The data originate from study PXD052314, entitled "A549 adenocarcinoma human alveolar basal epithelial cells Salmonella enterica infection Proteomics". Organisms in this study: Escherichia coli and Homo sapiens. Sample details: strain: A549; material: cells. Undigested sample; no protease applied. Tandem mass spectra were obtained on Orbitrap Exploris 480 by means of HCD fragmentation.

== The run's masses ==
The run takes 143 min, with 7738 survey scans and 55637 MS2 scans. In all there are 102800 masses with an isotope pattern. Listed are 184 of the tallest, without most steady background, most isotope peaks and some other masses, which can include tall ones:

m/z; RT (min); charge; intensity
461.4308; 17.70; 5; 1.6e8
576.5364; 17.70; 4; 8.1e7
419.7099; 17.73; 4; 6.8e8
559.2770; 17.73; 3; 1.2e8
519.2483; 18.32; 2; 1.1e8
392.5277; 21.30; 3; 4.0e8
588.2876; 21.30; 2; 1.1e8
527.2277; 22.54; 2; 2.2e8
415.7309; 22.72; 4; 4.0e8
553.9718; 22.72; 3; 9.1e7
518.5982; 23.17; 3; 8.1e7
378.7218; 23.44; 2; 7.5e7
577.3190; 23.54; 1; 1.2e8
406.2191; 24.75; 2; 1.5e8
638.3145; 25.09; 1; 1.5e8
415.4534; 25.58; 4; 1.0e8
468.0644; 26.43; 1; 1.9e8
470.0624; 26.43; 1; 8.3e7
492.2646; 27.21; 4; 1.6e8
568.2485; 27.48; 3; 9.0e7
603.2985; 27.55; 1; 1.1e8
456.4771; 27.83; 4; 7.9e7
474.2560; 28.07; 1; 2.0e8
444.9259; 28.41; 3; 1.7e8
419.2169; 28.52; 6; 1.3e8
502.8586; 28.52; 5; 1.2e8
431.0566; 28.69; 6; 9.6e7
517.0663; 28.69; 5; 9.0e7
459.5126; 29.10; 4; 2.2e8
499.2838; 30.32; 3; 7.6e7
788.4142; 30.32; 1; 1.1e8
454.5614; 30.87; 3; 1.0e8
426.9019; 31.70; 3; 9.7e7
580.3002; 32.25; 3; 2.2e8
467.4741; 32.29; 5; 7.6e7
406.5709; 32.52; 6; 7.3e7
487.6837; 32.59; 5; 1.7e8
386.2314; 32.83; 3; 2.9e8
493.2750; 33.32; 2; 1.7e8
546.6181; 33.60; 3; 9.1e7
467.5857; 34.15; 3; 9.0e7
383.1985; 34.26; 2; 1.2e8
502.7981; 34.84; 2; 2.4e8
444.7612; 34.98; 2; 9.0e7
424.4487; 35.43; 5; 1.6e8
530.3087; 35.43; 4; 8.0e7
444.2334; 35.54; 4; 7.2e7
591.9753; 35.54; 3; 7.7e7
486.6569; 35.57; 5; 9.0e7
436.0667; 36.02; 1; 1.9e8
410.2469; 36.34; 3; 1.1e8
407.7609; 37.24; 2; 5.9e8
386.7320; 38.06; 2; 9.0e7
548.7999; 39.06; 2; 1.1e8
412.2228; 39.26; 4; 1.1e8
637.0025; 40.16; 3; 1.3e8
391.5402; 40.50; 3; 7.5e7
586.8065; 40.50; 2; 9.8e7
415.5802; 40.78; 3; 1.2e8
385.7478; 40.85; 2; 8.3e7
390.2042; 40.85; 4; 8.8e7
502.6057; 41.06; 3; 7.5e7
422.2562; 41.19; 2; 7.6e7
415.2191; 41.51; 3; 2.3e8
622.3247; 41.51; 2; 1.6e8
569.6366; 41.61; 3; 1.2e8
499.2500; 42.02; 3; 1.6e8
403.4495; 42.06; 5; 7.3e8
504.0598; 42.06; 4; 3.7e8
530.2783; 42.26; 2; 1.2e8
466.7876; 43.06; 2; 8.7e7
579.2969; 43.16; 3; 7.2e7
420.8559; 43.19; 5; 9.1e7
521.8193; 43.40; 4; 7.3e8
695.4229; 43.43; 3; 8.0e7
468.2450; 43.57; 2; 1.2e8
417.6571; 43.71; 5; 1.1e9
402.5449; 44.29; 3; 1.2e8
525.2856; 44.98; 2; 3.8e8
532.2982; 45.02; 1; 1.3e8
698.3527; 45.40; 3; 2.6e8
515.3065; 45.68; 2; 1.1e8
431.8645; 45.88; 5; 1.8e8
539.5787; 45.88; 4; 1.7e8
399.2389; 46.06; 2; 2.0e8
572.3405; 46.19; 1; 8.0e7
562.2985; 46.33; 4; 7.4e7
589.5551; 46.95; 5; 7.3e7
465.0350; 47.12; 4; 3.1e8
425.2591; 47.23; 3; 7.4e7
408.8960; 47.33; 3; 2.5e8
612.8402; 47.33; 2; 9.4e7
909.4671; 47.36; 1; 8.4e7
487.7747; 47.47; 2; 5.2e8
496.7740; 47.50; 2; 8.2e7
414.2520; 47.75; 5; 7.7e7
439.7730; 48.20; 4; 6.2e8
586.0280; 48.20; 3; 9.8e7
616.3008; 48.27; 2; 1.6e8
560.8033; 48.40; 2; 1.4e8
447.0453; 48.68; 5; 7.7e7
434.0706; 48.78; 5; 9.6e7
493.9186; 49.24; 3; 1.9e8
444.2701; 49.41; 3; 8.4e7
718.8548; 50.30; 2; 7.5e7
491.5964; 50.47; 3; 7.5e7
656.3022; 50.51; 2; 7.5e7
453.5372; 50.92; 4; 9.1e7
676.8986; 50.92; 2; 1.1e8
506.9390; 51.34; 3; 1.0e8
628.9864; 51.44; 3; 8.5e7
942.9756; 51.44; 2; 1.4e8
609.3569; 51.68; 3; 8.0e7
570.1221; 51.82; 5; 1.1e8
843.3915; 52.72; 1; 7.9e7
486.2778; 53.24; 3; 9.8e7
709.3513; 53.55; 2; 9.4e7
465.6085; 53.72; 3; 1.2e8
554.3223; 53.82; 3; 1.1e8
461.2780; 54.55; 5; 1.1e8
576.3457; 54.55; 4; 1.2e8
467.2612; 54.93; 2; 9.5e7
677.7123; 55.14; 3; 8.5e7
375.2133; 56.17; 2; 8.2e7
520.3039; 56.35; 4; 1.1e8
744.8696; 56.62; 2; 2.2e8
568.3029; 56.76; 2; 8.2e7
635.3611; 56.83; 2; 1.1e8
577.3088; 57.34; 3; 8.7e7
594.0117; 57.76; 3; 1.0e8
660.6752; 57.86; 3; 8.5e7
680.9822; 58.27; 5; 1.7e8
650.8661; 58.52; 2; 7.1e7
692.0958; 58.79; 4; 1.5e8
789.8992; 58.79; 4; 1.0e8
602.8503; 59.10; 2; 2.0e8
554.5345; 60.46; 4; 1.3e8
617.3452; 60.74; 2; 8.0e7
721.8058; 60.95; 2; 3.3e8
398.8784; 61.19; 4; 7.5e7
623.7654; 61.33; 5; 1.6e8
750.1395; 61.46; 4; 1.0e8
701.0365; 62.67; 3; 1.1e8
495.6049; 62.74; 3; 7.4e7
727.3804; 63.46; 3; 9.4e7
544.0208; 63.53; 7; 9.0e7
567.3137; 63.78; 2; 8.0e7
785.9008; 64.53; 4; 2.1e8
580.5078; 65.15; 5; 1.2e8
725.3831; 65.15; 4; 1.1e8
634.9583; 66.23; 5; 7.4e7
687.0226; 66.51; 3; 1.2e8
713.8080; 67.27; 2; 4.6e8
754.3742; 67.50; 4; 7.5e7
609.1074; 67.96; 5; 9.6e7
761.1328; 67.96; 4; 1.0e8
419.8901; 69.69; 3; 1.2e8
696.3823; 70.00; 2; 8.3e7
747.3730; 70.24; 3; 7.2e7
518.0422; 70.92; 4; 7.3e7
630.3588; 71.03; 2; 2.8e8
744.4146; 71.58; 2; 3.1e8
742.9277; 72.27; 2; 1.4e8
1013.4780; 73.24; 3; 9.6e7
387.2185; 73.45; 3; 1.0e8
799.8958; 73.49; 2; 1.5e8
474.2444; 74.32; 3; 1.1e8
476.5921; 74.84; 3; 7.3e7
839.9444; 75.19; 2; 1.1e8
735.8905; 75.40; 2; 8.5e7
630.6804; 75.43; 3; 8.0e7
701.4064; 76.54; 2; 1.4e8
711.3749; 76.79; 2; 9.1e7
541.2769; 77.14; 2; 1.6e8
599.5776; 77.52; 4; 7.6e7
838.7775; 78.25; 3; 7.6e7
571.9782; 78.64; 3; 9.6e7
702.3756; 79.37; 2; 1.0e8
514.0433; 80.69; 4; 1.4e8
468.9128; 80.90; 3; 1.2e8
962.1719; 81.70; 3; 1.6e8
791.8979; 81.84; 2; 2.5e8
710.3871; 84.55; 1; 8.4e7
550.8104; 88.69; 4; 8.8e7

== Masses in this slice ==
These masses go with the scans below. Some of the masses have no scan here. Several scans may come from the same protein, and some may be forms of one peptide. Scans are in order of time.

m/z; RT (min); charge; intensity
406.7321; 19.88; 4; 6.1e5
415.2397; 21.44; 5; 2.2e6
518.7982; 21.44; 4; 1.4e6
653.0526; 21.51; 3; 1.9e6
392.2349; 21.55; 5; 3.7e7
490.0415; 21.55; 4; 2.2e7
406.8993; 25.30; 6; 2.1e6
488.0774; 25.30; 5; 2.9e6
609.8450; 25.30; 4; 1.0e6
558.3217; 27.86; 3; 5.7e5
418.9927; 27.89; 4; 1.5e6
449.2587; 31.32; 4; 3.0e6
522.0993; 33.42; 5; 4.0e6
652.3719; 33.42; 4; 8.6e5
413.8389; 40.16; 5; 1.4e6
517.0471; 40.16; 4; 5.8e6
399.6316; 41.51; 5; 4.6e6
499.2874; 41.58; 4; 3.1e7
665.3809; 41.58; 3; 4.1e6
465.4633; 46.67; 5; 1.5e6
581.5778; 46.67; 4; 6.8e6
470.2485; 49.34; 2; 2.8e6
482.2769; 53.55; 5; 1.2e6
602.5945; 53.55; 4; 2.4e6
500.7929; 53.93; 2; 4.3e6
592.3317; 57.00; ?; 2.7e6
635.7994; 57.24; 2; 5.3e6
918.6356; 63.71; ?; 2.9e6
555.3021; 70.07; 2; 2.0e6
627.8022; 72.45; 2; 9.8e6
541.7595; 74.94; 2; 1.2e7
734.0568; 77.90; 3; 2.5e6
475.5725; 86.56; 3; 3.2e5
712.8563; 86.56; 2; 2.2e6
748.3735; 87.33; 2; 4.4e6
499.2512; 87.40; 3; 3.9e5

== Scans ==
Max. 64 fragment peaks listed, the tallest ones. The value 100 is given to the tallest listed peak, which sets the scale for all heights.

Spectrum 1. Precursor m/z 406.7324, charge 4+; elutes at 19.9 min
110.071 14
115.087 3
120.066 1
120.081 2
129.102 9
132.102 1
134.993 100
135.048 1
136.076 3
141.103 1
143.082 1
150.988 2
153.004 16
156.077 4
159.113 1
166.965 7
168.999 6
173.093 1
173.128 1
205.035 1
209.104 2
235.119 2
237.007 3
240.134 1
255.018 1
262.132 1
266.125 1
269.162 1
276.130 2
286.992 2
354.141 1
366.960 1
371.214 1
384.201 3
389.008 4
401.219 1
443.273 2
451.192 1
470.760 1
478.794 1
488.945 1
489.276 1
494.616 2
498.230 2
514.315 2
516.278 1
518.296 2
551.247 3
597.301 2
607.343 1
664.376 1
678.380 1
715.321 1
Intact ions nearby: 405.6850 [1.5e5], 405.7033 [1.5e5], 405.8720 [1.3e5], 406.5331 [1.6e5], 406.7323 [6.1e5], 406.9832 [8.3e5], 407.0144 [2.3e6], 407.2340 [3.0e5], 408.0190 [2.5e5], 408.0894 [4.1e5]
Fragment annotation: 132.102 (y1 +I), 269.162 (y2 +H), 498.230 (y4 +DN), 597.301 (y5 +V), 494.616 (y12+++), 371.214 (y12++++), 518.296 (y13+++ +A), 143.082 (b2 +AA), 514.315 (b9++), 678.380 (b12++ +VDN), 262.132 (b3-H2O), 115.087 (a2), 110.071 (Imm-H)
Match: AAHQKKILHVDNHI
Conf.: 90%
From: Proteasome subunit alpha type-1 (PSMA1, P25786)

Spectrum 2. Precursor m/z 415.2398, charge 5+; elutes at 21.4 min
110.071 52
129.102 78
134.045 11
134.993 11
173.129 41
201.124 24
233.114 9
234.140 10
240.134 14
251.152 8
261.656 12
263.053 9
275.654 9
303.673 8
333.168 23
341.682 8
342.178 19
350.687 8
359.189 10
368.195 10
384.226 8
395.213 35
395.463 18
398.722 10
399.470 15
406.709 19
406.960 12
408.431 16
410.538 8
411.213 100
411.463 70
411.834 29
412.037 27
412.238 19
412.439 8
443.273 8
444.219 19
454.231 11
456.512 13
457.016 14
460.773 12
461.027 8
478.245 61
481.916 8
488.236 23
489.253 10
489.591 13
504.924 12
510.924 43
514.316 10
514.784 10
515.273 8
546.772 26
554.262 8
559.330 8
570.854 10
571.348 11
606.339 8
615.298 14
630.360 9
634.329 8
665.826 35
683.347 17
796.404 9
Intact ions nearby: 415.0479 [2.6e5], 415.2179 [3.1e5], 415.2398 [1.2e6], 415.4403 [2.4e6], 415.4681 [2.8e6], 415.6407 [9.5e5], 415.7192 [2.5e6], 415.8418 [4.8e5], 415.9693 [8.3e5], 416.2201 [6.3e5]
Fragment annotation: 134.045 (y1 +D), 233.114 (y2 +V), 559.330 (y9++), 630.360 (y11++ +AA), 350.687 (b6++), 234.140 (b4-NH3++), 683.347 (b6-NH3), 341.682 (b6-H2O++), 342.178 (b6-NH3++), 398.722 (b7-NH3++), 411.834 (precursor-NH3^5), 110.071 (Imm-H), 412.037 (precursor-NH3^5 iso1), 412.238 (precursor-NH3^5 iso2), 412.439 (precursor-NH3^5 iso3)
Match: KRAQSELAAHQKKILHVD
Conf.: 90%
From: Proteasome subunit alpha type-1 (PSMA1, P25786)

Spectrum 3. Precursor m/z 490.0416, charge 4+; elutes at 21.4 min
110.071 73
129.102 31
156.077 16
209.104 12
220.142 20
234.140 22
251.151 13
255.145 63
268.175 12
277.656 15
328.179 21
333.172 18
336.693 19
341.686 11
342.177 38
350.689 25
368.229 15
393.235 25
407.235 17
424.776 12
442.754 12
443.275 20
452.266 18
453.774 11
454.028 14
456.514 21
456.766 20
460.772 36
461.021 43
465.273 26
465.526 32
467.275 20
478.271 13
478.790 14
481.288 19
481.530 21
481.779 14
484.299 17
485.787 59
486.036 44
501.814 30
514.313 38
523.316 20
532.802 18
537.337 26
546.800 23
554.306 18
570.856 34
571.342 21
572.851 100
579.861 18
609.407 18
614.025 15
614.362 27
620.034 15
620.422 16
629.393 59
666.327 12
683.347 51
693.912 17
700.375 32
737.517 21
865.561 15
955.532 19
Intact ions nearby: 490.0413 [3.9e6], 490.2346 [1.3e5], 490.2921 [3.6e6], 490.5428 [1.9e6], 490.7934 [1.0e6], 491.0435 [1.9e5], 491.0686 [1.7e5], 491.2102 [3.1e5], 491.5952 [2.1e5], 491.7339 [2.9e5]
Against scan 2, this peptide measures about 115.03 Da lighter. The peaks in common include that scan's b6++. Shifted by that mass, divided by the ion's charge: scan 2's y9++ to 501.814 (y8++ here), y11++ to 572.851 (y10++ here).
Fragment annotation: 255.145 (y2 +HV), 368.229 (y3 +L), 609.407 (y5 +KI), 865.561 (y7 +QK), 501.814 (y8++ +H), 537.337 (y9++ +A), 572.851 (y10++ +A), 629.393 (y11++ +L), 693.912 (y12++ +E), 484.299 (b4), 700.375 (b6 +SE), 350.689 (b6++), 407.235 (b7++ +L), 442.754 (b8++ +A), 955.532 (b9 +A), 478.271 (b9++), 546.800 (b10++ +H), 614.025 (b16+++), 424.776 (y7-NH3++), 268.175 (b2-NH3), 467.275 (b4-NH3), 234.140 (b4-NH3++), 554.306 (b5-NH3), 277.656 (b5-NH3++), 683.347 (b6-NH3), 341.686 (b6-H2O++), 342.177 (b6-NH3++), 485.787 (precursor-NH3++++), 209.104 (internal AH), 251.151 (internal LH), 110.071 (Imm-H), 486.036 (precursor-NH3++++ iso1), 614.362 (b16+++ iso1)
Match: KRAQSELAAHQKKILHV
Conf.: 99%
From: Proteasome subunit alpha type-1 (PSMA1, P25786)

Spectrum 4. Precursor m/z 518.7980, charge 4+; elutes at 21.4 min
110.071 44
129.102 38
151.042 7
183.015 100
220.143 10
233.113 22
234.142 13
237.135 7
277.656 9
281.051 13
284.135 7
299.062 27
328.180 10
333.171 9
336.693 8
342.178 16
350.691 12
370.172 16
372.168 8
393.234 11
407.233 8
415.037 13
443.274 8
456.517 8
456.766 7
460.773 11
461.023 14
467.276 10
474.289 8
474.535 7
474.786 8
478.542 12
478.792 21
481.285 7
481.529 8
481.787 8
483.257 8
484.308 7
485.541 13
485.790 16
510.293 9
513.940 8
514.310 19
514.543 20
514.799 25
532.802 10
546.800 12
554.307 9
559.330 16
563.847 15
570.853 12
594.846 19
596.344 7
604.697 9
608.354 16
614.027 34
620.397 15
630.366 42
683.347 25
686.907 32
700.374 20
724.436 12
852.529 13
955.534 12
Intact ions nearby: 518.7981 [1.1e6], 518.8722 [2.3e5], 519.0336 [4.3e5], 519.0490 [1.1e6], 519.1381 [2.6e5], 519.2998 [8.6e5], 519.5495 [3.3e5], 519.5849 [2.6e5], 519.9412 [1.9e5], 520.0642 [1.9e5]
The same neutral mass as scan 2, in a different charge state and at about the same time. Recurring here: scan 2's b6++, y2, y9++ and y11++.
Fragment annotation: 233.113 (y2 +VD), 370.172 (y3 +H), 483.257 (y4 +L), 596.344 (y5 +I), 724.436 (y6 +K), 852.529 (y7 +K), 559.330 (y9++ +HQ), 594.846 (y10++ +A), 630.366 (y11++ +A), 686.907 (y12++ +L), 700.374 (b6), 350.691 (b6++), 407.233 (b7++ +L), 955.534 (b9 +AA), 546.800 (b10++ +H), 614.027 (b16+++), 467.276 (b4-NH3), 234.142 (b4-NH3++), 554.307 (b5-NH3), 277.656 (b5-NH3++), 683.347 (b6-NH3), 342.178 (b6-NH3++), 514.543 (precursor-NH3++++), 237.135 (internal HV), 110.071 (Imm-H)
Match: KRAQSELAAHQKKILHVD
Conf.: 99%
From: Proteasome subunit alpha type-1 (PSMA1, P25786)

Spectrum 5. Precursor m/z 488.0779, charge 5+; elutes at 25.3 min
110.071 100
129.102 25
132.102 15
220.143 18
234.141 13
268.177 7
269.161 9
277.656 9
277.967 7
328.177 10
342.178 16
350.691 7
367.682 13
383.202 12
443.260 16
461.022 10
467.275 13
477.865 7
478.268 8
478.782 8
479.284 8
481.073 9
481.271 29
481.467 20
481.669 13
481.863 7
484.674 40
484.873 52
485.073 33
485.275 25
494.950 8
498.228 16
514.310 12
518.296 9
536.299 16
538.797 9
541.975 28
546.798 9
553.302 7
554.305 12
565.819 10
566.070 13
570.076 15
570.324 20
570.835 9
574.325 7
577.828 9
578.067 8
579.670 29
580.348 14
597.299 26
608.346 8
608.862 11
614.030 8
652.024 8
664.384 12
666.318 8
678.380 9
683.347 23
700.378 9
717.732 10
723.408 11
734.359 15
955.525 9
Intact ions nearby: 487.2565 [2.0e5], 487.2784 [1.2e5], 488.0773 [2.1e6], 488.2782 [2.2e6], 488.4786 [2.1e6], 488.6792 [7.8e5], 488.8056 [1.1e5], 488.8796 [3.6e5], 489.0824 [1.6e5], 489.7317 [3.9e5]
Compared with scan 4, the neutral mass is about 364.19 Da heavier. Shared peaks include scan 4's b6, b6++, b9, b10++ and b16+++. Shifted by that mass: that scan's y2 to 597.299 (y5 here), y3 to 734.359 (y6 here).
Fragment annotation: 132.102 (y1 +I), 269.161 (y2 +H), 383.202 (y3 +N), 498.228 (y4 +D), 597.299 (y5 +V), 734.359 (y6 +H), 367.682 (y6++), 608.862 (y10++), 518.296 (y13+++ +AHQ), 541.975 (y14+++ +A), 579.670 (y15+++ +L), 700.378 (b6), 350.691 (b6++), 955.525 (b9 +LAA), 478.268 (b9++), 546.798 (b10++ +H), 614.030 (b16+++), 723.408 (b19+++ +VDN), 536.299 (y9-NH3++), 664.384 (y11-NH3++), 268.177 (b2-NH3), 467.275 (b4-NH3), 234.141 (b4-NH3++), 554.305 (b5-NH3), 277.656 (b5-NH3++), 683.347 (b6-NH3), 342.178 (b6-NH3++), 484.674 (precursor-NH3^5), 110.071 (Imm-H), 484.873 (precursor-NH3^5 iso1), 485.073 (precursor-NH3^5 iso2), 485.275 (precursor-NH3^5 iso3)
Match: KRAQSELAAHQKKILHVDNHI
Conf.: 99%
From: Proteasome subunit alpha type-1 (PSMA1, P25786)

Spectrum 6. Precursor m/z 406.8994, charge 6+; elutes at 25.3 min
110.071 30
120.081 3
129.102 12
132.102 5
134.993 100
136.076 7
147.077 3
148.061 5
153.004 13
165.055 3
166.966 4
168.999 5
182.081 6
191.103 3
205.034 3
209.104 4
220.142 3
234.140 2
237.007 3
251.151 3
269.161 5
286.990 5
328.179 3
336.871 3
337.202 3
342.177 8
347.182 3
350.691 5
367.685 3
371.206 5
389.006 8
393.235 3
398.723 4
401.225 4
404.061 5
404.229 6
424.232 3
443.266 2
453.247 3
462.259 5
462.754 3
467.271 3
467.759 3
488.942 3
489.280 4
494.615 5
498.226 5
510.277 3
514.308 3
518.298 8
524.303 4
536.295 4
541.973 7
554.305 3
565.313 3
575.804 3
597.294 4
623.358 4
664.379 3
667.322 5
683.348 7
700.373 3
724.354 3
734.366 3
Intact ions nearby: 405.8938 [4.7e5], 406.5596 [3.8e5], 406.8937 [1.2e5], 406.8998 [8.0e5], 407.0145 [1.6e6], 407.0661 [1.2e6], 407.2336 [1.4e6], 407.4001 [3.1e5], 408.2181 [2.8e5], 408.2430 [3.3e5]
The same neutral mass as scan 5, at another charge and at about the same time. Shared peaks include that scan's y1, y2, y4, y5, y6, y6++, y13+++ and y14+++.
Fragment annotation: 132.102 (y1 +I), 269.161 (y2 +H), 498.226 (y4 +DN), 597.294 (y5 +V), 734.366 (y6 +H), 367.685 (y6++), 424.232 (y7++ +L), 494.615 (y12+++), 518.298 (y13+++ +A), 541.973 (y14+++ +A), 700.373 (b6), 350.691 (b6++), 251.151 (y2-H2O), 536.295 (y9-NH3++), 664.379 (y11-NH3++), 467.271 (b4-NH3), 234.140 (b4-NH3++), 554.305 (b5-NH3), 683.348 (b6-NH3), 342.177 (b6-NH3++), 398.723 (b7-NH3++), 404.061 (precursor-NH3^6), 110.071 (Imm-H), 404.229 (precursor-NH3^6 iso1)
Match: KRAQSELAAHQKKILHVDNHI
Conf.: 99%
From: Proteasome subunit alpha type-1 (PSMA1, P25786)

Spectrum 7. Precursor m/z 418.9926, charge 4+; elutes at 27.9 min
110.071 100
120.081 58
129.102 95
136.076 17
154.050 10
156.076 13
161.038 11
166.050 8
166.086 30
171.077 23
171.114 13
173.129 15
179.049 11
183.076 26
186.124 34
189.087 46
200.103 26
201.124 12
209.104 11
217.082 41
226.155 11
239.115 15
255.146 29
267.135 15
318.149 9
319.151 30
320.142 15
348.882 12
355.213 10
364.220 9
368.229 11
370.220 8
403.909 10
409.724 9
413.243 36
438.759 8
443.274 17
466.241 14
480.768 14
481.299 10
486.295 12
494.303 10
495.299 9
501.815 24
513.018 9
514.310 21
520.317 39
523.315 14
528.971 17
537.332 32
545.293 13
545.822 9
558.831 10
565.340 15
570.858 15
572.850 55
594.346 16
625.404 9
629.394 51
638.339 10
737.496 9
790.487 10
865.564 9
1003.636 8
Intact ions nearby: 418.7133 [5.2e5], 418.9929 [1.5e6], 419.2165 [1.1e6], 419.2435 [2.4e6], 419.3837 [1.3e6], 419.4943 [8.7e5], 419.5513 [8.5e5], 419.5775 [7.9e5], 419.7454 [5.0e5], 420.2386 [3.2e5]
Against scan 3, the neutral mass is about 284.20 Da lighter. The peaks in common include that scan's y2, y3, y7, y8++, y9++, y10++ and y11++. Moved by the same mass: scan 3's b4 to 200.103 (b2 here).
Fragment annotation: 255.146 (y2 +HV), 368.229 (y3 +L), 737.496 (y6 +KKI), 865.564 (y7 +Q), 501.815 (y8++ +H), 537.332 (y9++ +A), 572.850 (y10++ +A), 629.394 (y11++ +L), 200.103 (b2 +AQ), 183.076 (b2-NH3), 110.071 (Imm-H)
Match: AQSELAAHQKKILHV
Conf.: 99%
From: Proteasome subunit alpha type-1 (PSMA1, P25786)

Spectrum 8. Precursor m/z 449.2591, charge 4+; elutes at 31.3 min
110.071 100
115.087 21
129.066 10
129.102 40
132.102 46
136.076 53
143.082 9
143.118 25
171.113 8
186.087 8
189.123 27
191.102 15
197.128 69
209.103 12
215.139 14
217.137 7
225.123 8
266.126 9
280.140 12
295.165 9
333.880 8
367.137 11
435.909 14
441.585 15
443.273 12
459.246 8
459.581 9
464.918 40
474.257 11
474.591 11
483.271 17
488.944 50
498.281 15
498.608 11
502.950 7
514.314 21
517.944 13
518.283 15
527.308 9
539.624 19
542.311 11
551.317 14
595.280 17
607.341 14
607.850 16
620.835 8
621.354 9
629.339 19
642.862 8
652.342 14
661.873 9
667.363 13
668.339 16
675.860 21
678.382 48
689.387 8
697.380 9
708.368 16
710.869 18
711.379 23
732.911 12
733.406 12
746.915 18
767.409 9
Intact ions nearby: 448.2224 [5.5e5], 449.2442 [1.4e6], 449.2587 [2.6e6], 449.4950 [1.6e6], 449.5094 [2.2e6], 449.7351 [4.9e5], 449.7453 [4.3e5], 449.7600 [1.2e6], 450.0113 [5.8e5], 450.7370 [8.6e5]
Relative to scan 1, this peptide measures about 170.11 Da heavier. The peaks in common include that scan's b2, b9++, b12++ and y1. Moved by the same mass, divided by the ion's charge: scan 1's y4 to 668.339 (y6 here), y5 to 767.409 (y7 here), y12+++ to 551.317 (y14+++ here).
Fragment annotation: 132.102 (y1 +I), 189.123 (y2 +G), 668.339 (y6), 767.409 (y7 +V), 551.317 (y14+++), 143.082 (b2 +AA), 280.140 (b3 +H), 514.314 (b9++), 621.354 (b11++ +VD), 678.382 (b12++ +N), 746.915 (b13++ +H), 498.281 (b13+++), 171.113 (y2-H2O), 518.283 (b5-H2O), 115.087 (a2), 367.137 (internal DNH), 110.071 (Imm-H)
Match: AAHQKKILHVDNHIGI
Conf.: 99%
From: Proteasome subunit alpha type-1 (PSMA1, P25786)

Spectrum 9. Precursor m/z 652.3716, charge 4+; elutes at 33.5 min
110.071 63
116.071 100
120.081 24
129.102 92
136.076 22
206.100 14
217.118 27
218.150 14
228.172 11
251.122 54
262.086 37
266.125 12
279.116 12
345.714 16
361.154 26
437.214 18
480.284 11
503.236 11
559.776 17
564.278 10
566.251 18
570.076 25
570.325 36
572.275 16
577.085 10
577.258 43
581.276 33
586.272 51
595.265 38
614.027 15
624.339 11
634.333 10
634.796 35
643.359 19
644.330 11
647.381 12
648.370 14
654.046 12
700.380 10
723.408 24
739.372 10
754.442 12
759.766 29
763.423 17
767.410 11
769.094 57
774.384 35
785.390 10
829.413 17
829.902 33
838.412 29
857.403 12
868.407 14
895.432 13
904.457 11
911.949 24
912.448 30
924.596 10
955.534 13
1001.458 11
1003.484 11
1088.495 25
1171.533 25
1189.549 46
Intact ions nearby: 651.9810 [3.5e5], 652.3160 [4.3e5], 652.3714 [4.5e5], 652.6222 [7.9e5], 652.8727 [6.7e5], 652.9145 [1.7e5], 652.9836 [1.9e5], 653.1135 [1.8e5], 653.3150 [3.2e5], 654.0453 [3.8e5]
Compared with scan 5, the neutral mass is about 170.10 Da heavier. Shared peaks include that scan's b6, b9, b16+++ and b19+++. Shifted by that mass: that scan's y5 to 767.410 (y7 here), y6 to 904.457 (y8 here).
Fragment annotation: 767.410 (y7), 904.457 (y8 +H), 700.380 (b6), 955.534 (b9 +LAA), 614.027 (b16+++), 723.408 (b19+++ +VDN), 769.094 (b20+++ +H), 110.071 (Imm-H)
Match: KRAQSELAAHQKKILHVDNHIGI
Conf.: 90%
From: Proteasome subunit alpha type-1 (PSMA1, P25786)

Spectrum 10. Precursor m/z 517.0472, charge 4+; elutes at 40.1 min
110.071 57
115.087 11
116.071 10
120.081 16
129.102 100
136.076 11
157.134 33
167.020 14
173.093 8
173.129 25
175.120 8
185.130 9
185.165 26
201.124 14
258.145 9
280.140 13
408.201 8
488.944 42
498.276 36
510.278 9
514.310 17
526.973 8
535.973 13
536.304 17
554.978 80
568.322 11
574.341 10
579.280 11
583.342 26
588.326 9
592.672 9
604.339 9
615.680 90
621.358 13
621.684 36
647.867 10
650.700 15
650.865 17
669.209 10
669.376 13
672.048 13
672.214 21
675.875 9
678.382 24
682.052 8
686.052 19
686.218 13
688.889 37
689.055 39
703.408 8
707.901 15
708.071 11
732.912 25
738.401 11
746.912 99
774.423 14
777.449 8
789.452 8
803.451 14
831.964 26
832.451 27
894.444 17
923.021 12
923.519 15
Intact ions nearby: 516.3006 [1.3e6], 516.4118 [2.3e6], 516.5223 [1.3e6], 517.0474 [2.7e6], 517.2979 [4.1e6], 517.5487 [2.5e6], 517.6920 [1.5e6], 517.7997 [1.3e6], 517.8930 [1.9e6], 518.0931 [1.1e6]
Against scan 8, this peptide measures about 271.15 Da heavier. Recurring here: that scan's b3, b9++, b11++, b12++, b13++ and b13+++.
Fragment annotation: 280.140 (b3 +AAH), 408.201 (b4 +Q), 514.310 (b9++), 621.358 (b11++ +VD), 678.382 (b12++ +N), 746.912 (b13++ +H), 498.276 (b13+++), 803.451 (b14++ +I), 535.973 (b14+++), 831.964 (b15++ +G), 554.978 (b15+++), 592.672 (b16+++ +I), 621.684 (b17+++ +S), 185.130 (y2-H2O), 669.376 (b12-H2O++), 738.401 (b13-NH3++), 923.021 (b17-H2O++), 115.087 (a2), 258.145 (internal GIS), 110.071 (Imm-H), 536.304 (b14+++ iso1), 923.519 (b17-H2O++ iso1)
Match: AAHQKKILHVDNHIGISIA
Conf.: 99%
From: Proteasome subunit alpha type-1 (PSMA1, P25786)

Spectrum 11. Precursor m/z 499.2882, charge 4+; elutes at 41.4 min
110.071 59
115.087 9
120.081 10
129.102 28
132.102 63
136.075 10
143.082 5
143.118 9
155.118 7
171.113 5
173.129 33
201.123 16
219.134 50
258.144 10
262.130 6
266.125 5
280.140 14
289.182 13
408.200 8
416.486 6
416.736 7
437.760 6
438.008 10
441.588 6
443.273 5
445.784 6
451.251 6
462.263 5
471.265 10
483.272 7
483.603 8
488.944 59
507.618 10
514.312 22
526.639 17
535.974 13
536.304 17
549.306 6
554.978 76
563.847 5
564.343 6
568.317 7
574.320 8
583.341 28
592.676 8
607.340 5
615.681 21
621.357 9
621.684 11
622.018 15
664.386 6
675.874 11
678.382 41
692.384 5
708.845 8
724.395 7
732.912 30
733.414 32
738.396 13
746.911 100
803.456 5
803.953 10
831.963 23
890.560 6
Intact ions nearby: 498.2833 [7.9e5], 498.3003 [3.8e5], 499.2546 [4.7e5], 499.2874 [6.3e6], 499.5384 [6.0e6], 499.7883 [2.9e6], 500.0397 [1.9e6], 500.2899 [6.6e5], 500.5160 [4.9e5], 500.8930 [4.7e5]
Compared with scan 10, this peptide measures about 71.04 Da lighter. Shared peaks include scan 10's b12++, b13++, b14++, b14+++, b15++, b15+++, b16+++ and b17+++.
Fragment annotation: 132.102 (y1 +I), 219.134 (y2 +S), 143.082 (b2 +AA), 280.140 (b3 +H), 408.200 (b4 +Q), 664.386 (b6 +KK), 890.560 (b8 +IL), 445.784 (b8++), 514.312 (b9++ +H), 563.847 (b10++ +V), 621.357 (b11++ +D), 678.382 (b12++ +N), 746.911 (b13++ +H), 803.456 (b14++ +I), 535.974 (b14+++), 831.963 (b15++ +G), 554.978 (b15+++), 592.676 (b16+++ +I), 621.684 (b17+++ +S), 201.123 (y2-H2O), 262.130 (b3-H2O), 738.396 (b13-NH3++), 115.087 (a2), 143.118 (internal IG-CO), 171.113 (internal IG), 258.144 (internal GIS), 266.125 (internal HQ), 110.071 (Imm-H), 536.304 (b14+++ iso1), 622.018 (b17+++ iso1)
Match: AAHQKKILHVDNHIGISI
Conf.: 99%
From: Proteasome subunit alpha type-1 (PSMA1, P25786)

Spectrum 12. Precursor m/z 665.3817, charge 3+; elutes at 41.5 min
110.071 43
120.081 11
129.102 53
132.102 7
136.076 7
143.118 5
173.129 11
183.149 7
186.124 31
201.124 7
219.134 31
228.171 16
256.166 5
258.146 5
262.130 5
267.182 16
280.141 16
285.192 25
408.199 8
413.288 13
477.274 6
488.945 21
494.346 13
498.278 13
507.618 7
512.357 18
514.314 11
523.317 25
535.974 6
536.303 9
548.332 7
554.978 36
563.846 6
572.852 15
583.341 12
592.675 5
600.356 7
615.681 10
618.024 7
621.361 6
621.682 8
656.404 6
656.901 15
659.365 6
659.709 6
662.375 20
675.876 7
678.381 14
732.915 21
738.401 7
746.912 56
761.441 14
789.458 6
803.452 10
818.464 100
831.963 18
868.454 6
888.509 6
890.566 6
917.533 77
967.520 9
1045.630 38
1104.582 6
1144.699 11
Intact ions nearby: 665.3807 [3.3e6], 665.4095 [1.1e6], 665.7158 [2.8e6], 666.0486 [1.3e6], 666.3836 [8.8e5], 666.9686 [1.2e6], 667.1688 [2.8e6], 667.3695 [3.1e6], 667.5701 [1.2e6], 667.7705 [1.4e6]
Same neutral mass as scan 11, in a different charge state and at about the same time. Recurring here: that scan's b10++, b11++, b12++, b13++, b14++, b15++, y1 and y2.
Fragment annotation: 132.102 (y1 +I), 219.134 (y2 +S), 868.454 (y8), 967.520 (y9 +V), 1104.582 (y10 +H), 618.024 (y16+++), 280.141 (b3 +AAH), 408.199 (b4 +Q), 890.566 (b8), 514.314 (b9++ +H), 563.846 (b10++ +V), 621.361 (b11++ +D), 678.381 (b12++ +N), 746.912 (b13++ +H), 803.452 (b14++ +I), 831.963 (b15++ +G), 888.509 (b16++ +I), 201.124 (y2-H2O), 917.533 (y16-H2O++), 262.130 (b3-H2O), 738.401 (b13-NH3++), 659.709 (precursor-NH3+++), 258.146 (internal GIS), 110.071 (Imm-H)
Match: AAHQKKILHVDNHIGISI
Conf.: 99%
From: Proteasome subunit alpha type-1 (PSMA1, P25786)

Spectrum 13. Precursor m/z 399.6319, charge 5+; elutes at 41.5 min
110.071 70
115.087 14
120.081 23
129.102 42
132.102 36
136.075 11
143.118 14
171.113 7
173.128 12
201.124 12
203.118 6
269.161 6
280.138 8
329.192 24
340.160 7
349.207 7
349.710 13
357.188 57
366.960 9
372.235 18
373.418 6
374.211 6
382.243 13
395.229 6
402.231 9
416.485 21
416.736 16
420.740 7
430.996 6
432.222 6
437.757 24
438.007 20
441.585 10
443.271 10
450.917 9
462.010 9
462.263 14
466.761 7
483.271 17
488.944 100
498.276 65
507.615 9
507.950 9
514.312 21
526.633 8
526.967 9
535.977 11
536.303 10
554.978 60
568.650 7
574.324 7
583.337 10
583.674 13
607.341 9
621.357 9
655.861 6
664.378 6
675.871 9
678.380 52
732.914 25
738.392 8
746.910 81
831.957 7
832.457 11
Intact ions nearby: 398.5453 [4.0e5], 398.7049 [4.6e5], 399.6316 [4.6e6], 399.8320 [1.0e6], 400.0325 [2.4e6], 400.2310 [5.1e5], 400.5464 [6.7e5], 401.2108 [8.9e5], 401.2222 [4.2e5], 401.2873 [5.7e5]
Same neutral mass as scan 12, in a different charge state and at about the same time. Recurring here: scan 12's b3, b9++, b11++, b12++, b13++, b15++ and y1.
Fragment annotation: 132.102 (y1 +I), 280.138 (b3 +AAH), 536.303 (b5 +QK), 664.378 (b6 +K), 514.312 (b9++ +ILH), 621.357 (b11++ +VD), 678.380 (b12++ +N), 746.910 (b13++ +H), 498.276 (b13+++), 535.977 (b14+++ +I), 831.957 (b15++ +G), 554.978 (b15+++), 201.124 (y2-H2O), 738.392 (b13-NH3++), 115.087 (a2), 110.071 (Imm-H), 832.457 (b15++ iso1)
Match: AAHQKKILHVDNHIGISI
Conf.: 99%
From: Proteasome subunit alpha type-1 (PSMA1, P25786)

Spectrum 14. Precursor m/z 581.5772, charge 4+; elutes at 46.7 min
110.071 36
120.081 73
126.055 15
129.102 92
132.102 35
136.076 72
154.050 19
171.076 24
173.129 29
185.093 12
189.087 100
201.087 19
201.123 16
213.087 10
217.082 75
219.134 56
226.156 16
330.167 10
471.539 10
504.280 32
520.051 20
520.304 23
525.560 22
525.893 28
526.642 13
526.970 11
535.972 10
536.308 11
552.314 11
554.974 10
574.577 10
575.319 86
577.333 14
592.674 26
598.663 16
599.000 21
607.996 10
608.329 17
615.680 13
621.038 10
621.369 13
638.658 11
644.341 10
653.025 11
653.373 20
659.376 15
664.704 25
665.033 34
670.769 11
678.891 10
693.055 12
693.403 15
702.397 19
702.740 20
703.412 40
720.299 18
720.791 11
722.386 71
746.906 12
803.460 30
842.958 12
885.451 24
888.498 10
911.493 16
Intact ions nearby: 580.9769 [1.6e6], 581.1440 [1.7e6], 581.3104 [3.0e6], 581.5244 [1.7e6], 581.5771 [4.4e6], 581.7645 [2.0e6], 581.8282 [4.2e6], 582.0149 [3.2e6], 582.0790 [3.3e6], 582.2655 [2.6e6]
Compared with scan 11, this peptide measures about 329.16 Da heavier. Shared peaks include that scan's y1 and y2. Shifted by that mass, divided by the ion's charge: scan 11's b9++ to 678.891 (b12++ here), b12++ to 842.958 (b15++ here), b13++ to 911.493 (b16++ here), b15+++ to 664.704 (b18+++ here), b16+++ to 702.397 (b19+++ here).
Fragment annotation: 132.102 (y1 +I), 219.134 (y2 +S), 217.082 (b2 +SE), 330.167 (b3 +L), 678.891 (b12++), 842.958 (b15++ +VDN), 911.493 (b16++ +H), 607.996 (b16+++), 664.704 (b18+++ +IG), 702.397 (b19+++ +I), 201.123 (y2-H2O), 621.369 (y6-H2O), 189.087 (a2), 110.071 (Imm-H), 608.329 (b16+++ iso1), 665.033 (b18+++ iso1)
Match: SELAAHQKKILHVDNHIGISI
Conf.: 90%
From: Proteasome subunit alpha type-1 (PSMA1, P25786)

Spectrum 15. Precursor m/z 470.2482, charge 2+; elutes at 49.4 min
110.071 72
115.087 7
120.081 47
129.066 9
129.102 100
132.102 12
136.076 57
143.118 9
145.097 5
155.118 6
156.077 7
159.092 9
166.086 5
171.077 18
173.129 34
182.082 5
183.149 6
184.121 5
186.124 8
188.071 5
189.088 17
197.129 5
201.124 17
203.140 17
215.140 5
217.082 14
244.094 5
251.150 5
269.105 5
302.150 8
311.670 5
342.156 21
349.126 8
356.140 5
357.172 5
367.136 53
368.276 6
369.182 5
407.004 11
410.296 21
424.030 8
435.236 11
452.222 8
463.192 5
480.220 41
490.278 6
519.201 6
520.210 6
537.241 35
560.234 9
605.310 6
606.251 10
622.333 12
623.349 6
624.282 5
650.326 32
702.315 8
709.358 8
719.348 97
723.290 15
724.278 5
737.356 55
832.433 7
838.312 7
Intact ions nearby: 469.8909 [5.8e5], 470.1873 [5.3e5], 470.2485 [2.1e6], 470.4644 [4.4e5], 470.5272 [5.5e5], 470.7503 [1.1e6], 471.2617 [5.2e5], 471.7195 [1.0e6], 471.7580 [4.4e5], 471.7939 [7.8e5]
Fragment annotation: 203.140 (y2 +IA), 367.136 (b3 +DNH), 480.220 (b4 +I), 537.241 (b5 +G), 650.326 (b6 +I), 737.356 (b7 +S), 369.182 (b7++), 349.126 (b3-H2O), 463.192 (b4-NH3), 520.210 (b5-NH3), 719.348 (b7-H2O), 832.433 (b8-H2O), 452.222 (a4), 622.333 (a6), 709.358 (a7), 173.129 (internal IS-CO), 201.124 (internal IS), 251.150 (internal HI), 110.071 (Imm-H)
Match: DNHIGISIA
Conf.: 90%
From: Proteasome subunit alpha type-1 (PSMA1, P25786)

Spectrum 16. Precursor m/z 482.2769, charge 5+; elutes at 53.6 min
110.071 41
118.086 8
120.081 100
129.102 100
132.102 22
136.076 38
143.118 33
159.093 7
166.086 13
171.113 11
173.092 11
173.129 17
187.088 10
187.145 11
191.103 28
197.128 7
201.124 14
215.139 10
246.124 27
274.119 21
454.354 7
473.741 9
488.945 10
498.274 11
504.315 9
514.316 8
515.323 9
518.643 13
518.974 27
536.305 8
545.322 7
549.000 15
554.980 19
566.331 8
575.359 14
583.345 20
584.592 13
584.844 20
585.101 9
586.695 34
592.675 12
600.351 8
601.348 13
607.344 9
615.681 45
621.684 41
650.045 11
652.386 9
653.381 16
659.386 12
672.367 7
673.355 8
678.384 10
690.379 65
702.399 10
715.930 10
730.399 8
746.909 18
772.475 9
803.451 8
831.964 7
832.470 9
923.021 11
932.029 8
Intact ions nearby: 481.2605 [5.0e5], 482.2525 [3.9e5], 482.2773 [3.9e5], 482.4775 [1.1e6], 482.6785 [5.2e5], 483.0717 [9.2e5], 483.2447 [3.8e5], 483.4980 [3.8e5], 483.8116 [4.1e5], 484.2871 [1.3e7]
Against scan 10, this peptide measures about 342.19 Da heavier. Shared peaks include scan 10's b12++, b13++, b13+++, b14++, b15++, b15+++, b16+++ and b17+++.
Fragment annotation: 191.103 (y2 +TA), 545.322 (y6), 514.316 (b9++), 678.384 (b12++ +VDN), 746.909 (b13++ +H), 498.274 (b13+++), 803.451 (b14++ +I), 831.964 (b15++ +G), 554.980 (b15+++), 592.675 (b16+++ +I), 932.029 (b17++ +S), 621.684 (b17+++), 659.386 (b18+++ +I), 173.092 (y2-H2O), 923.021 (b17-H2O++), 110.071 (Imm-H), 832.470 (b15++ iso1)
Match: AAHQKKILHVDNHIGISIAGLTA
Conf.: 90%
From: Proteasome subunit alpha type-1 (PSMA1, P25786)

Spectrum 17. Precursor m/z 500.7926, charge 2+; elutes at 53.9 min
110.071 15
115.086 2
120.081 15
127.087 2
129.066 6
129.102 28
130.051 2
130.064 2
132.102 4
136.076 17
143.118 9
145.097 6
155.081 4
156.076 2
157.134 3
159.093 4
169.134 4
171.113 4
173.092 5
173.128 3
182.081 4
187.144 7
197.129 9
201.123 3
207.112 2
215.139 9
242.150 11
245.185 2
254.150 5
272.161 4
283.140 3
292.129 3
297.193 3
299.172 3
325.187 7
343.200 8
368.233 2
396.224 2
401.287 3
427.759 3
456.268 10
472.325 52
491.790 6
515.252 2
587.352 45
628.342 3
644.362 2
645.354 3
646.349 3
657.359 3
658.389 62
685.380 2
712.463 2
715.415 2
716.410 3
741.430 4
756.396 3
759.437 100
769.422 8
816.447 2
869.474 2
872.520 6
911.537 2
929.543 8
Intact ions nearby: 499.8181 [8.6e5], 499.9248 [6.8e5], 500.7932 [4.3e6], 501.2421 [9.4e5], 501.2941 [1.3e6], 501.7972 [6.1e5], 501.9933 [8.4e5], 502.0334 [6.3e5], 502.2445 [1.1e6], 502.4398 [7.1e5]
Fragment annotation: 132.102 (y1 +L), 245.185 (y2 +L), 401.287 (y3 +R), 472.325 (y4 +A), 587.352 (y5 +D), 658.389 (y6 +A), 759.437 (y7 +T), 872.520 (y8 +L), 929.543 (y9 +G), 129.066 (b2 +AG), 242.150 (b3 +L), 343.200 (b4 +T), 756.396 (b8), 741.430 (y7-H2O), 427.759 (y8-H2O++), 911.537 (y9-H2O), 456.268 (y9-H2O++), 325.187 (b4-H2O), 396.224 (b5-H2O), 491.790 (precursor-H2O++), 143.118 (internal GL-CO), 145.097 (internal TA-CO), 155.081 (internal TA-H2O), 171.113 (internal GL), 173.092 (internal TA), 187.144 (internal LT-CO), 197.129 (internal LT-H2O), 215.139 (internal LT), 254.150 (internal GLT-H2O), 272.161 (internal GLT)
Match: AGLTADARLL
Conf.: 99%
From: Proteasome subunit alpha type-1 (PSMA1, P25786)

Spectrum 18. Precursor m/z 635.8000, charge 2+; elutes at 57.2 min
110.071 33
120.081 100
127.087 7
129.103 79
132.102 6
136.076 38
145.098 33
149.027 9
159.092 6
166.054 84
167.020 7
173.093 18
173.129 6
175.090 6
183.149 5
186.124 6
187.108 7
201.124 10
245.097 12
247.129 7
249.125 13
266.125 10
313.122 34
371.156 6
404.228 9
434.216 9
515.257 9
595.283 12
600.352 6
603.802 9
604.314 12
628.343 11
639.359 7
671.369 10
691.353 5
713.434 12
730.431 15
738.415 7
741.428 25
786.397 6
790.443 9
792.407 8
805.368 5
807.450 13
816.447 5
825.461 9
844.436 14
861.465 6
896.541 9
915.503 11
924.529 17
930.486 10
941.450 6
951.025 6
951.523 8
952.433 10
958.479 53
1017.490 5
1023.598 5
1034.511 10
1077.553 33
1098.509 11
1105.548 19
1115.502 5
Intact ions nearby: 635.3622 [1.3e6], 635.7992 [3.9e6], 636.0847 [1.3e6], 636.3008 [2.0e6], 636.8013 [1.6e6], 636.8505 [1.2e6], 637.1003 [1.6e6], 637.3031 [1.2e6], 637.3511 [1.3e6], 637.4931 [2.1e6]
Fragment annotation: 166.054 (y1 +M[Oxidation]), 313.122 (y2 +F), 1098.509 (y9), 173.093 (b2 +TA), 515.257 (b5 +DAR), 628.343 (b6 +L), 741.428 (b7 +L), 844.436 (b8 +C), 958.479 (b9 +N), 1105.548 (b10 +F), 1034.511 (y9-CH4SO), 249.125 (b5-H2O++), 941.450 (b9-NH3), 145.098 (a2), 600.352 (a6), 713.434 (a7), 930.486 (a9), 1077.553 (a10), 603.802 (precursor-CH4SO++), 120.081 (Imm-F)
Match: TADARLLCNFM[Oxidation]
Conf.: 99%
From: Proteasome subunit alpha type-1 (PSMA1, P25786)

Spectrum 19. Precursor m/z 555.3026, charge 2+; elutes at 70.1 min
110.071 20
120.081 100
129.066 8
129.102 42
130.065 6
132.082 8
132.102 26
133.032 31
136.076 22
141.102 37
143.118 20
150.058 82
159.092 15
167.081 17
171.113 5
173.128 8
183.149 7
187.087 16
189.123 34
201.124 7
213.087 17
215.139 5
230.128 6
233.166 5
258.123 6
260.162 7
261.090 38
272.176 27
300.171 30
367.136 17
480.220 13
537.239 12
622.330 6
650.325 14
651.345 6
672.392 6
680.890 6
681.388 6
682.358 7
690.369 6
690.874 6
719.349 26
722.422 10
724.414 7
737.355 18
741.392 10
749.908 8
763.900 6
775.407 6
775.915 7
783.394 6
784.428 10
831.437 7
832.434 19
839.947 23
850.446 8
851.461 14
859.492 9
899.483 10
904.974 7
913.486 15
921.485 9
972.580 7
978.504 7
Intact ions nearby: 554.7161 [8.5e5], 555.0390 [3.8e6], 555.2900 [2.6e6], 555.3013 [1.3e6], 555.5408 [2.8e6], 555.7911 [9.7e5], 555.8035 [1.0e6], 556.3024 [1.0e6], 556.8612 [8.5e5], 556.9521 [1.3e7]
Relative to scan 15, this peptide measures about 170.11 Da heavier. The peaks in common include scan 15's b3, b4, b5, b6 and b7.
Fragment annotation: 132.102 (y1 +L), 189.123 (y2 +G), 260.162 (y3 +A), 367.136 (b3 +DNH), 480.220 (b4 +I), 537.239 (b5 +G), 650.325 (b6 +I), 737.355 (b7 +S), 850.446 (b8 +I), 921.485 (b9 +A), 978.504 (b10 +G), 171.113 (y2-H2O), 719.349 (b7-H2O), 832.434 (b8-H2O), 622.330 (a6), 110.071 (Imm-H)
Match: DNHIGISIAGL
Conf.: 99%
From: Proteasome subunit alpha type-1 (PSMA1, P25786)

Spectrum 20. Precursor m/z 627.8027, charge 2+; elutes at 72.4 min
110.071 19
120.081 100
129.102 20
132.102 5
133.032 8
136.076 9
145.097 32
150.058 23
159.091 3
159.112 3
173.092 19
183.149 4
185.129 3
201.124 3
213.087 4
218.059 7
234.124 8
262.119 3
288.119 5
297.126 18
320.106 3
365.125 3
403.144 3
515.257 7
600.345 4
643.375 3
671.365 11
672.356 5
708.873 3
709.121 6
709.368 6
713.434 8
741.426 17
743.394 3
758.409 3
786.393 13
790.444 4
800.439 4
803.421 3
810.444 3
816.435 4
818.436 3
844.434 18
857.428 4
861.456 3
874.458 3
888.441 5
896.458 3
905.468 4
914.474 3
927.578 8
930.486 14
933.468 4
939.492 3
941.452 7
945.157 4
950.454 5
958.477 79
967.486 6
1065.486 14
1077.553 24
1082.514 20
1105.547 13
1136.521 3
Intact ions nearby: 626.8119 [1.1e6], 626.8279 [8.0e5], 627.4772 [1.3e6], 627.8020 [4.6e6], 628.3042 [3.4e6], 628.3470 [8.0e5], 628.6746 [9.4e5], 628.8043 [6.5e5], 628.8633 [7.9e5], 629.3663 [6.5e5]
Compared with scan 18, the neutral mass is about 15.99 Da lighter. The peaks in common include scan 18's b2, b5, b7, b8, b9 and b10. Shifted by that mass: scan 18's y1 to 150.058, y2 to 297.126, y9 to 1082.514.
Fragment annotation: 150.058 (y1 +M), 297.126 (y2 +F), 967.486 (y8), 1082.514 (y9 +D), 173.092 (b2 +TA), 288.119 (b3 +D), 515.257 (b5 +AR), 741.426 (b7 +LL), 844.434 (b8 +C), 958.477 (b9 +N), 1105.547 (b10 +F), 950.454 (y8-NH3), 1065.486 (y9-NH3), 1136.521 (y10-NH3), 941.452 (b9-NH3), 145.097 (a2), 713.434 (a7), 816.435 (a8), 930.486 (a9), 1077.553 (a10), 218.059 (internal CN), 234.124 (internal NF-CO), 262.119 (internal NF), 365.125 (internal CNF), 120.081 (Imm-F)
Match: TADARLLCNFM
Conf.: 99%
From: Proteasome subunit alpha type-1 (PSMA1, P25786)

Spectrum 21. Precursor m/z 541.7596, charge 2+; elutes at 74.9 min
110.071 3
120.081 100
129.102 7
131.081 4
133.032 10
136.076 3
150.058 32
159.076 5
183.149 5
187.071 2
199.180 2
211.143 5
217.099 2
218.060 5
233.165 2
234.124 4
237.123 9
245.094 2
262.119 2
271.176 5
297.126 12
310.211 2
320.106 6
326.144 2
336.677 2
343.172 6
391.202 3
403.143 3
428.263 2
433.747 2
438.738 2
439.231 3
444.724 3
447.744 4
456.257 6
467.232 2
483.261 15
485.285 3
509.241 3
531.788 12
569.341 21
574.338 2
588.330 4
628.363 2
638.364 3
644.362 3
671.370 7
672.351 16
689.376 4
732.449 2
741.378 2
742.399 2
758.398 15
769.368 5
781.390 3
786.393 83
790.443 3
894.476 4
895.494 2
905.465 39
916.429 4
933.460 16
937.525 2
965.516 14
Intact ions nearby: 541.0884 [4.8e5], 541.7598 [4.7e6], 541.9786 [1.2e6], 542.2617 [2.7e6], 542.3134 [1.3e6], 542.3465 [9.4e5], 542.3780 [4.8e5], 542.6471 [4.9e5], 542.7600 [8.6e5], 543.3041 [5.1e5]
Compared with scan 20, the neutral mass is about 172.09 Da lighter. Shared peaks include that scan's y1 and y2. Moved by the same mass: that scan's b5 to 343.172 (b3 here), b7 to 569.341 (b5 here), b8 to 672.351 (b6 here), b9 to 786.393 (b7 here), b10 to 933.460 (b8 here).
Fragment annotation: 150.058 (y1 +M), 297.126 (y2 +F), 187.071 (b2 +DA), 343.172 (b3 +R), 456.257 (b4 +L), 569.341 (b5 +L), 672.351 (b6 +C), 336.677 (b6++), 786.393 (b7 +N), 933.460 (b8 +F), 467.232 (b8++), 326.144 (b3-NH3), 439.231 (b4-NH3), 769.368 (b7-NH3), 916.429 (b8-NH3), 159.076 (a2), 428.263 (a4), 758.398 (a7), 905.465 (a8), 217.099 (internal LC), 218.060 (internal CN), 234.124 (internal NF-CO), 262.119 (internal NF), 120.081 (Imm-F)
Match: DARLLCNFM
Conf.: 99%
From: Proteasome subunit alpha type-1 (PSMA1, P25786)

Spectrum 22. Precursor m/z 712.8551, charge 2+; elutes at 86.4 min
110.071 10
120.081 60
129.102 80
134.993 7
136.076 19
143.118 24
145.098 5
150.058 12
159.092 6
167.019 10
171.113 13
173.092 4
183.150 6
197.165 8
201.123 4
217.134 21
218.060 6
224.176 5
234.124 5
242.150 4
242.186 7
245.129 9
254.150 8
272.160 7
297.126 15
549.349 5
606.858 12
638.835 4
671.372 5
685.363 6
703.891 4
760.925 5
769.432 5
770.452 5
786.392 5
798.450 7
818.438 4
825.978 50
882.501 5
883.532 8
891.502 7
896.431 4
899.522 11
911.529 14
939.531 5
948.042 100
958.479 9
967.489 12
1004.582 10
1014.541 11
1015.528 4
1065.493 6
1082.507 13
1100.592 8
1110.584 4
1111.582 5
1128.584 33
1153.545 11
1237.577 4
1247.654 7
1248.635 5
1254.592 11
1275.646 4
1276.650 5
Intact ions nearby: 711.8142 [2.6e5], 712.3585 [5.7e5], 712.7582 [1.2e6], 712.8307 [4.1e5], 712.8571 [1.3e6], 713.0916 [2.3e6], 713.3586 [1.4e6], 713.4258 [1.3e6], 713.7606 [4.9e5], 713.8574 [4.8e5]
Against scan 20, the neutral mass is about 170.10 Da heavier. Shared peaks include that scan's y1, y2, y8 and y9. Shifted by that mass: scan 20's b5 to 685.363 (b7 here), b7 to 911.529 (b9 here), b8 to 1014.541 (b10 here), b9 to 1128.584 (b11 here), b10 to 1275.646 (b12 here).
Fragment annotation: 150.058 (y1 +M), 297.126 (y2 +F), 967.489 (y8), 1082.507 (y9 +D), 1153.545 (y10 +A), 1254.592 (y11 +T), 171.113 (b2 +GL), 272.160 (b3 +T), 685.363 (b7), 798.450 (b8 +L), 911.529 (b9 +L), 1014.541 (b10 +C), 1128.584 (b11 +N), 1275.646 (b12 +F), 1065.493 (y9-NH3), 1237.577 (y11-NH3), 254.150 (b3-H2O), 1110.584 (b11-H2O), 143.118 (a2), 770.452 (a8), 883.532 (a9), 1100.592 (a11), 1247.654 (a12), 120.081 (Imm-F), 1111.582 (b11-H2O iso1), 1276.650 (b12 iso1)
Match: GLTADARLLCNFM
Conf.: 99%
From: Proteasome subunit alpha type-1 (PSMA1, P25786)

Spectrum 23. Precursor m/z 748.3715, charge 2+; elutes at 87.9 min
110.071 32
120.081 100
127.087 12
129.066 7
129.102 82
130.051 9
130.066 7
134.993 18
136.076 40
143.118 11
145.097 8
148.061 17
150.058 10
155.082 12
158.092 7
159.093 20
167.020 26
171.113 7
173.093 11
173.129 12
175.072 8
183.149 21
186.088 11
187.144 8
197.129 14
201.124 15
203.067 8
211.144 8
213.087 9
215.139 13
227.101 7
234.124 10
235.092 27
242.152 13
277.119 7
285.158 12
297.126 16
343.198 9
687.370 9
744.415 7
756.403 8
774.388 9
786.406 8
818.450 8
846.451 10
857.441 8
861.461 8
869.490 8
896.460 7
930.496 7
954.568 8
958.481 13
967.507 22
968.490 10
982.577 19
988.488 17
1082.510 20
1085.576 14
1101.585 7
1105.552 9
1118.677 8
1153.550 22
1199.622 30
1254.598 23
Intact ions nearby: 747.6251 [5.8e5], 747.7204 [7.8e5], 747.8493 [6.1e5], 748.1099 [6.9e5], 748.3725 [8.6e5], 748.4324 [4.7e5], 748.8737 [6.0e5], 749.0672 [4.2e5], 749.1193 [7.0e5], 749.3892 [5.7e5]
Relative to scan 22, the neutral mass is about 71.03 Da heavier. The peaks in common include scan 22's y1, y2, y9, y10 and y11. Shifted by that mass: scan 22's b2 to 242.152 (b3 here), b3 to 343.198 (b4 here), b7 to 756.403 (b8 here), b8 to 869.490 (b9 here), b9 to 982.577 (b10 here).
Fragment annotation: 150.058 (y1 +M), 297.126 (y2 +F), 896.460 (y7), 1082.510 (y9 +DA), 1153.550 (y10 +A), 1254.598 (y11 +T), 129.066 (b2 +AG), 242.152 (b3 +L), 343.198 (b4 +T), 756.403 (b8), 869.490 (b9 +L), 982.577 (b10 +L), 1085.576 (b11 +C), 1199.622 (b12 +N), 120.081 (Imm-F)
Match: AGLTADARLLCNFM
Conf.: 99%
From: Proteasome subunit alpha type-1 (PSMA1, P25786)

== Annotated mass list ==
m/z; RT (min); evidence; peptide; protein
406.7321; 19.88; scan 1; AAHQKKILHVDNHI; PSMA1
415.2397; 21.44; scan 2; KRAQSELAAHQKKILHVD; PSMA1
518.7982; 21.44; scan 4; KRAQSELAAHQKKILHVD; PSMA1
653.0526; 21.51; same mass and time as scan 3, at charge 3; KRAQSELAAHQKKILHV; PSMA1
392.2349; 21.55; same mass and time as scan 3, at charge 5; KRAQSELAAHQKKILHV; PSMA1
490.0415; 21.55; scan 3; KRAQSELAAHQKKILHV; PSMA1
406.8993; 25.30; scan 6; KRAQSELAAHQKKILHVDNHI; PSMA1
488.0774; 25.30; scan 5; KRAQSELAAHQKKILHVDNHI; PSMA1
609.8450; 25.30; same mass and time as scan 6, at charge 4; KRAQSELAAHQKKILHVDNHI; PSMA1
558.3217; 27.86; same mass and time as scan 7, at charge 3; AQSELAAHQKKILHV; PSMA1
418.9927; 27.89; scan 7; AQSELAAHQKKILHV; PSMA1
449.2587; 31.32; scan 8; AAHQKKILHVDNHIGI; PSMA1
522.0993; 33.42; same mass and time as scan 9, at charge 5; KRAQSELAAHQKKILHVDNHIGI; PSMA1
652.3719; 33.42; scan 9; KRAQSELAAHQKKILHVDNHIGI; PSMA1
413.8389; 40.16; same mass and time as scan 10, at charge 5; AAHQKKILHVDNHIGISIA; PSMA1
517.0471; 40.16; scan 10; AAHQKKILHVDNHIGISIA; PSMA1
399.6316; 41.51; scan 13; AAHQKKILHVDNHIGISI; PSMA1
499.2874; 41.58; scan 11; AAHQKKILHVDNHIGISI; PSMA1
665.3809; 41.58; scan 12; AAHQKKILHVDNHIGISI; PSMA1
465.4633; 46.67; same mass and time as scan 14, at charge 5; SELAAHQKKILHVDNHIGISI; PSMA1
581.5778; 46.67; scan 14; SELAAHQKKILHVDNHIGISI; PSMA1
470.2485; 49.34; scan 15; DNHIGISIA; PSMA1
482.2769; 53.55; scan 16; AAHQKKILHVDNHIGISIAGLTA; PSMA1
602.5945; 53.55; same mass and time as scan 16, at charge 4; AAHQKKILHVDNHIGISIAGLTA; PSMA1
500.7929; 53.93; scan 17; AGLTADARLL; PSMA1
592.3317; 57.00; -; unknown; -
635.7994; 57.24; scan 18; TADARLLCNFM[Oxidation]; PSMA1
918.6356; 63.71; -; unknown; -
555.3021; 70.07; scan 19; DNHIGISIAGL; PSMA1
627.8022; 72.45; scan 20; TADARLLCNFM; PSMA1
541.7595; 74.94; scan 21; DARLLCNFM; PSMA1
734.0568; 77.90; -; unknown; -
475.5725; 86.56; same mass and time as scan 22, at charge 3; GLTADARLLCNFM; PSMA1
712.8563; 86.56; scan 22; GLTADARLLCNFM; PSMA1
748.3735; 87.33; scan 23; AGLTADARLLCNFM; PSMA1
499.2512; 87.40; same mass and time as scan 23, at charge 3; AGLTADARLLCNFM; PSMA1

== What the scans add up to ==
- Scans 1, 2, 3, 4, 5, 6, 7, 8, 9, 10, 11, 12, 13, 14, 15, 16, 17, 18, 19, 20, 21, 22 and 23: 18 peptides of Proteasome subunit alpha type-1 (PSMA1, P25786). These scans cover residues 50-88 of its 263 residues.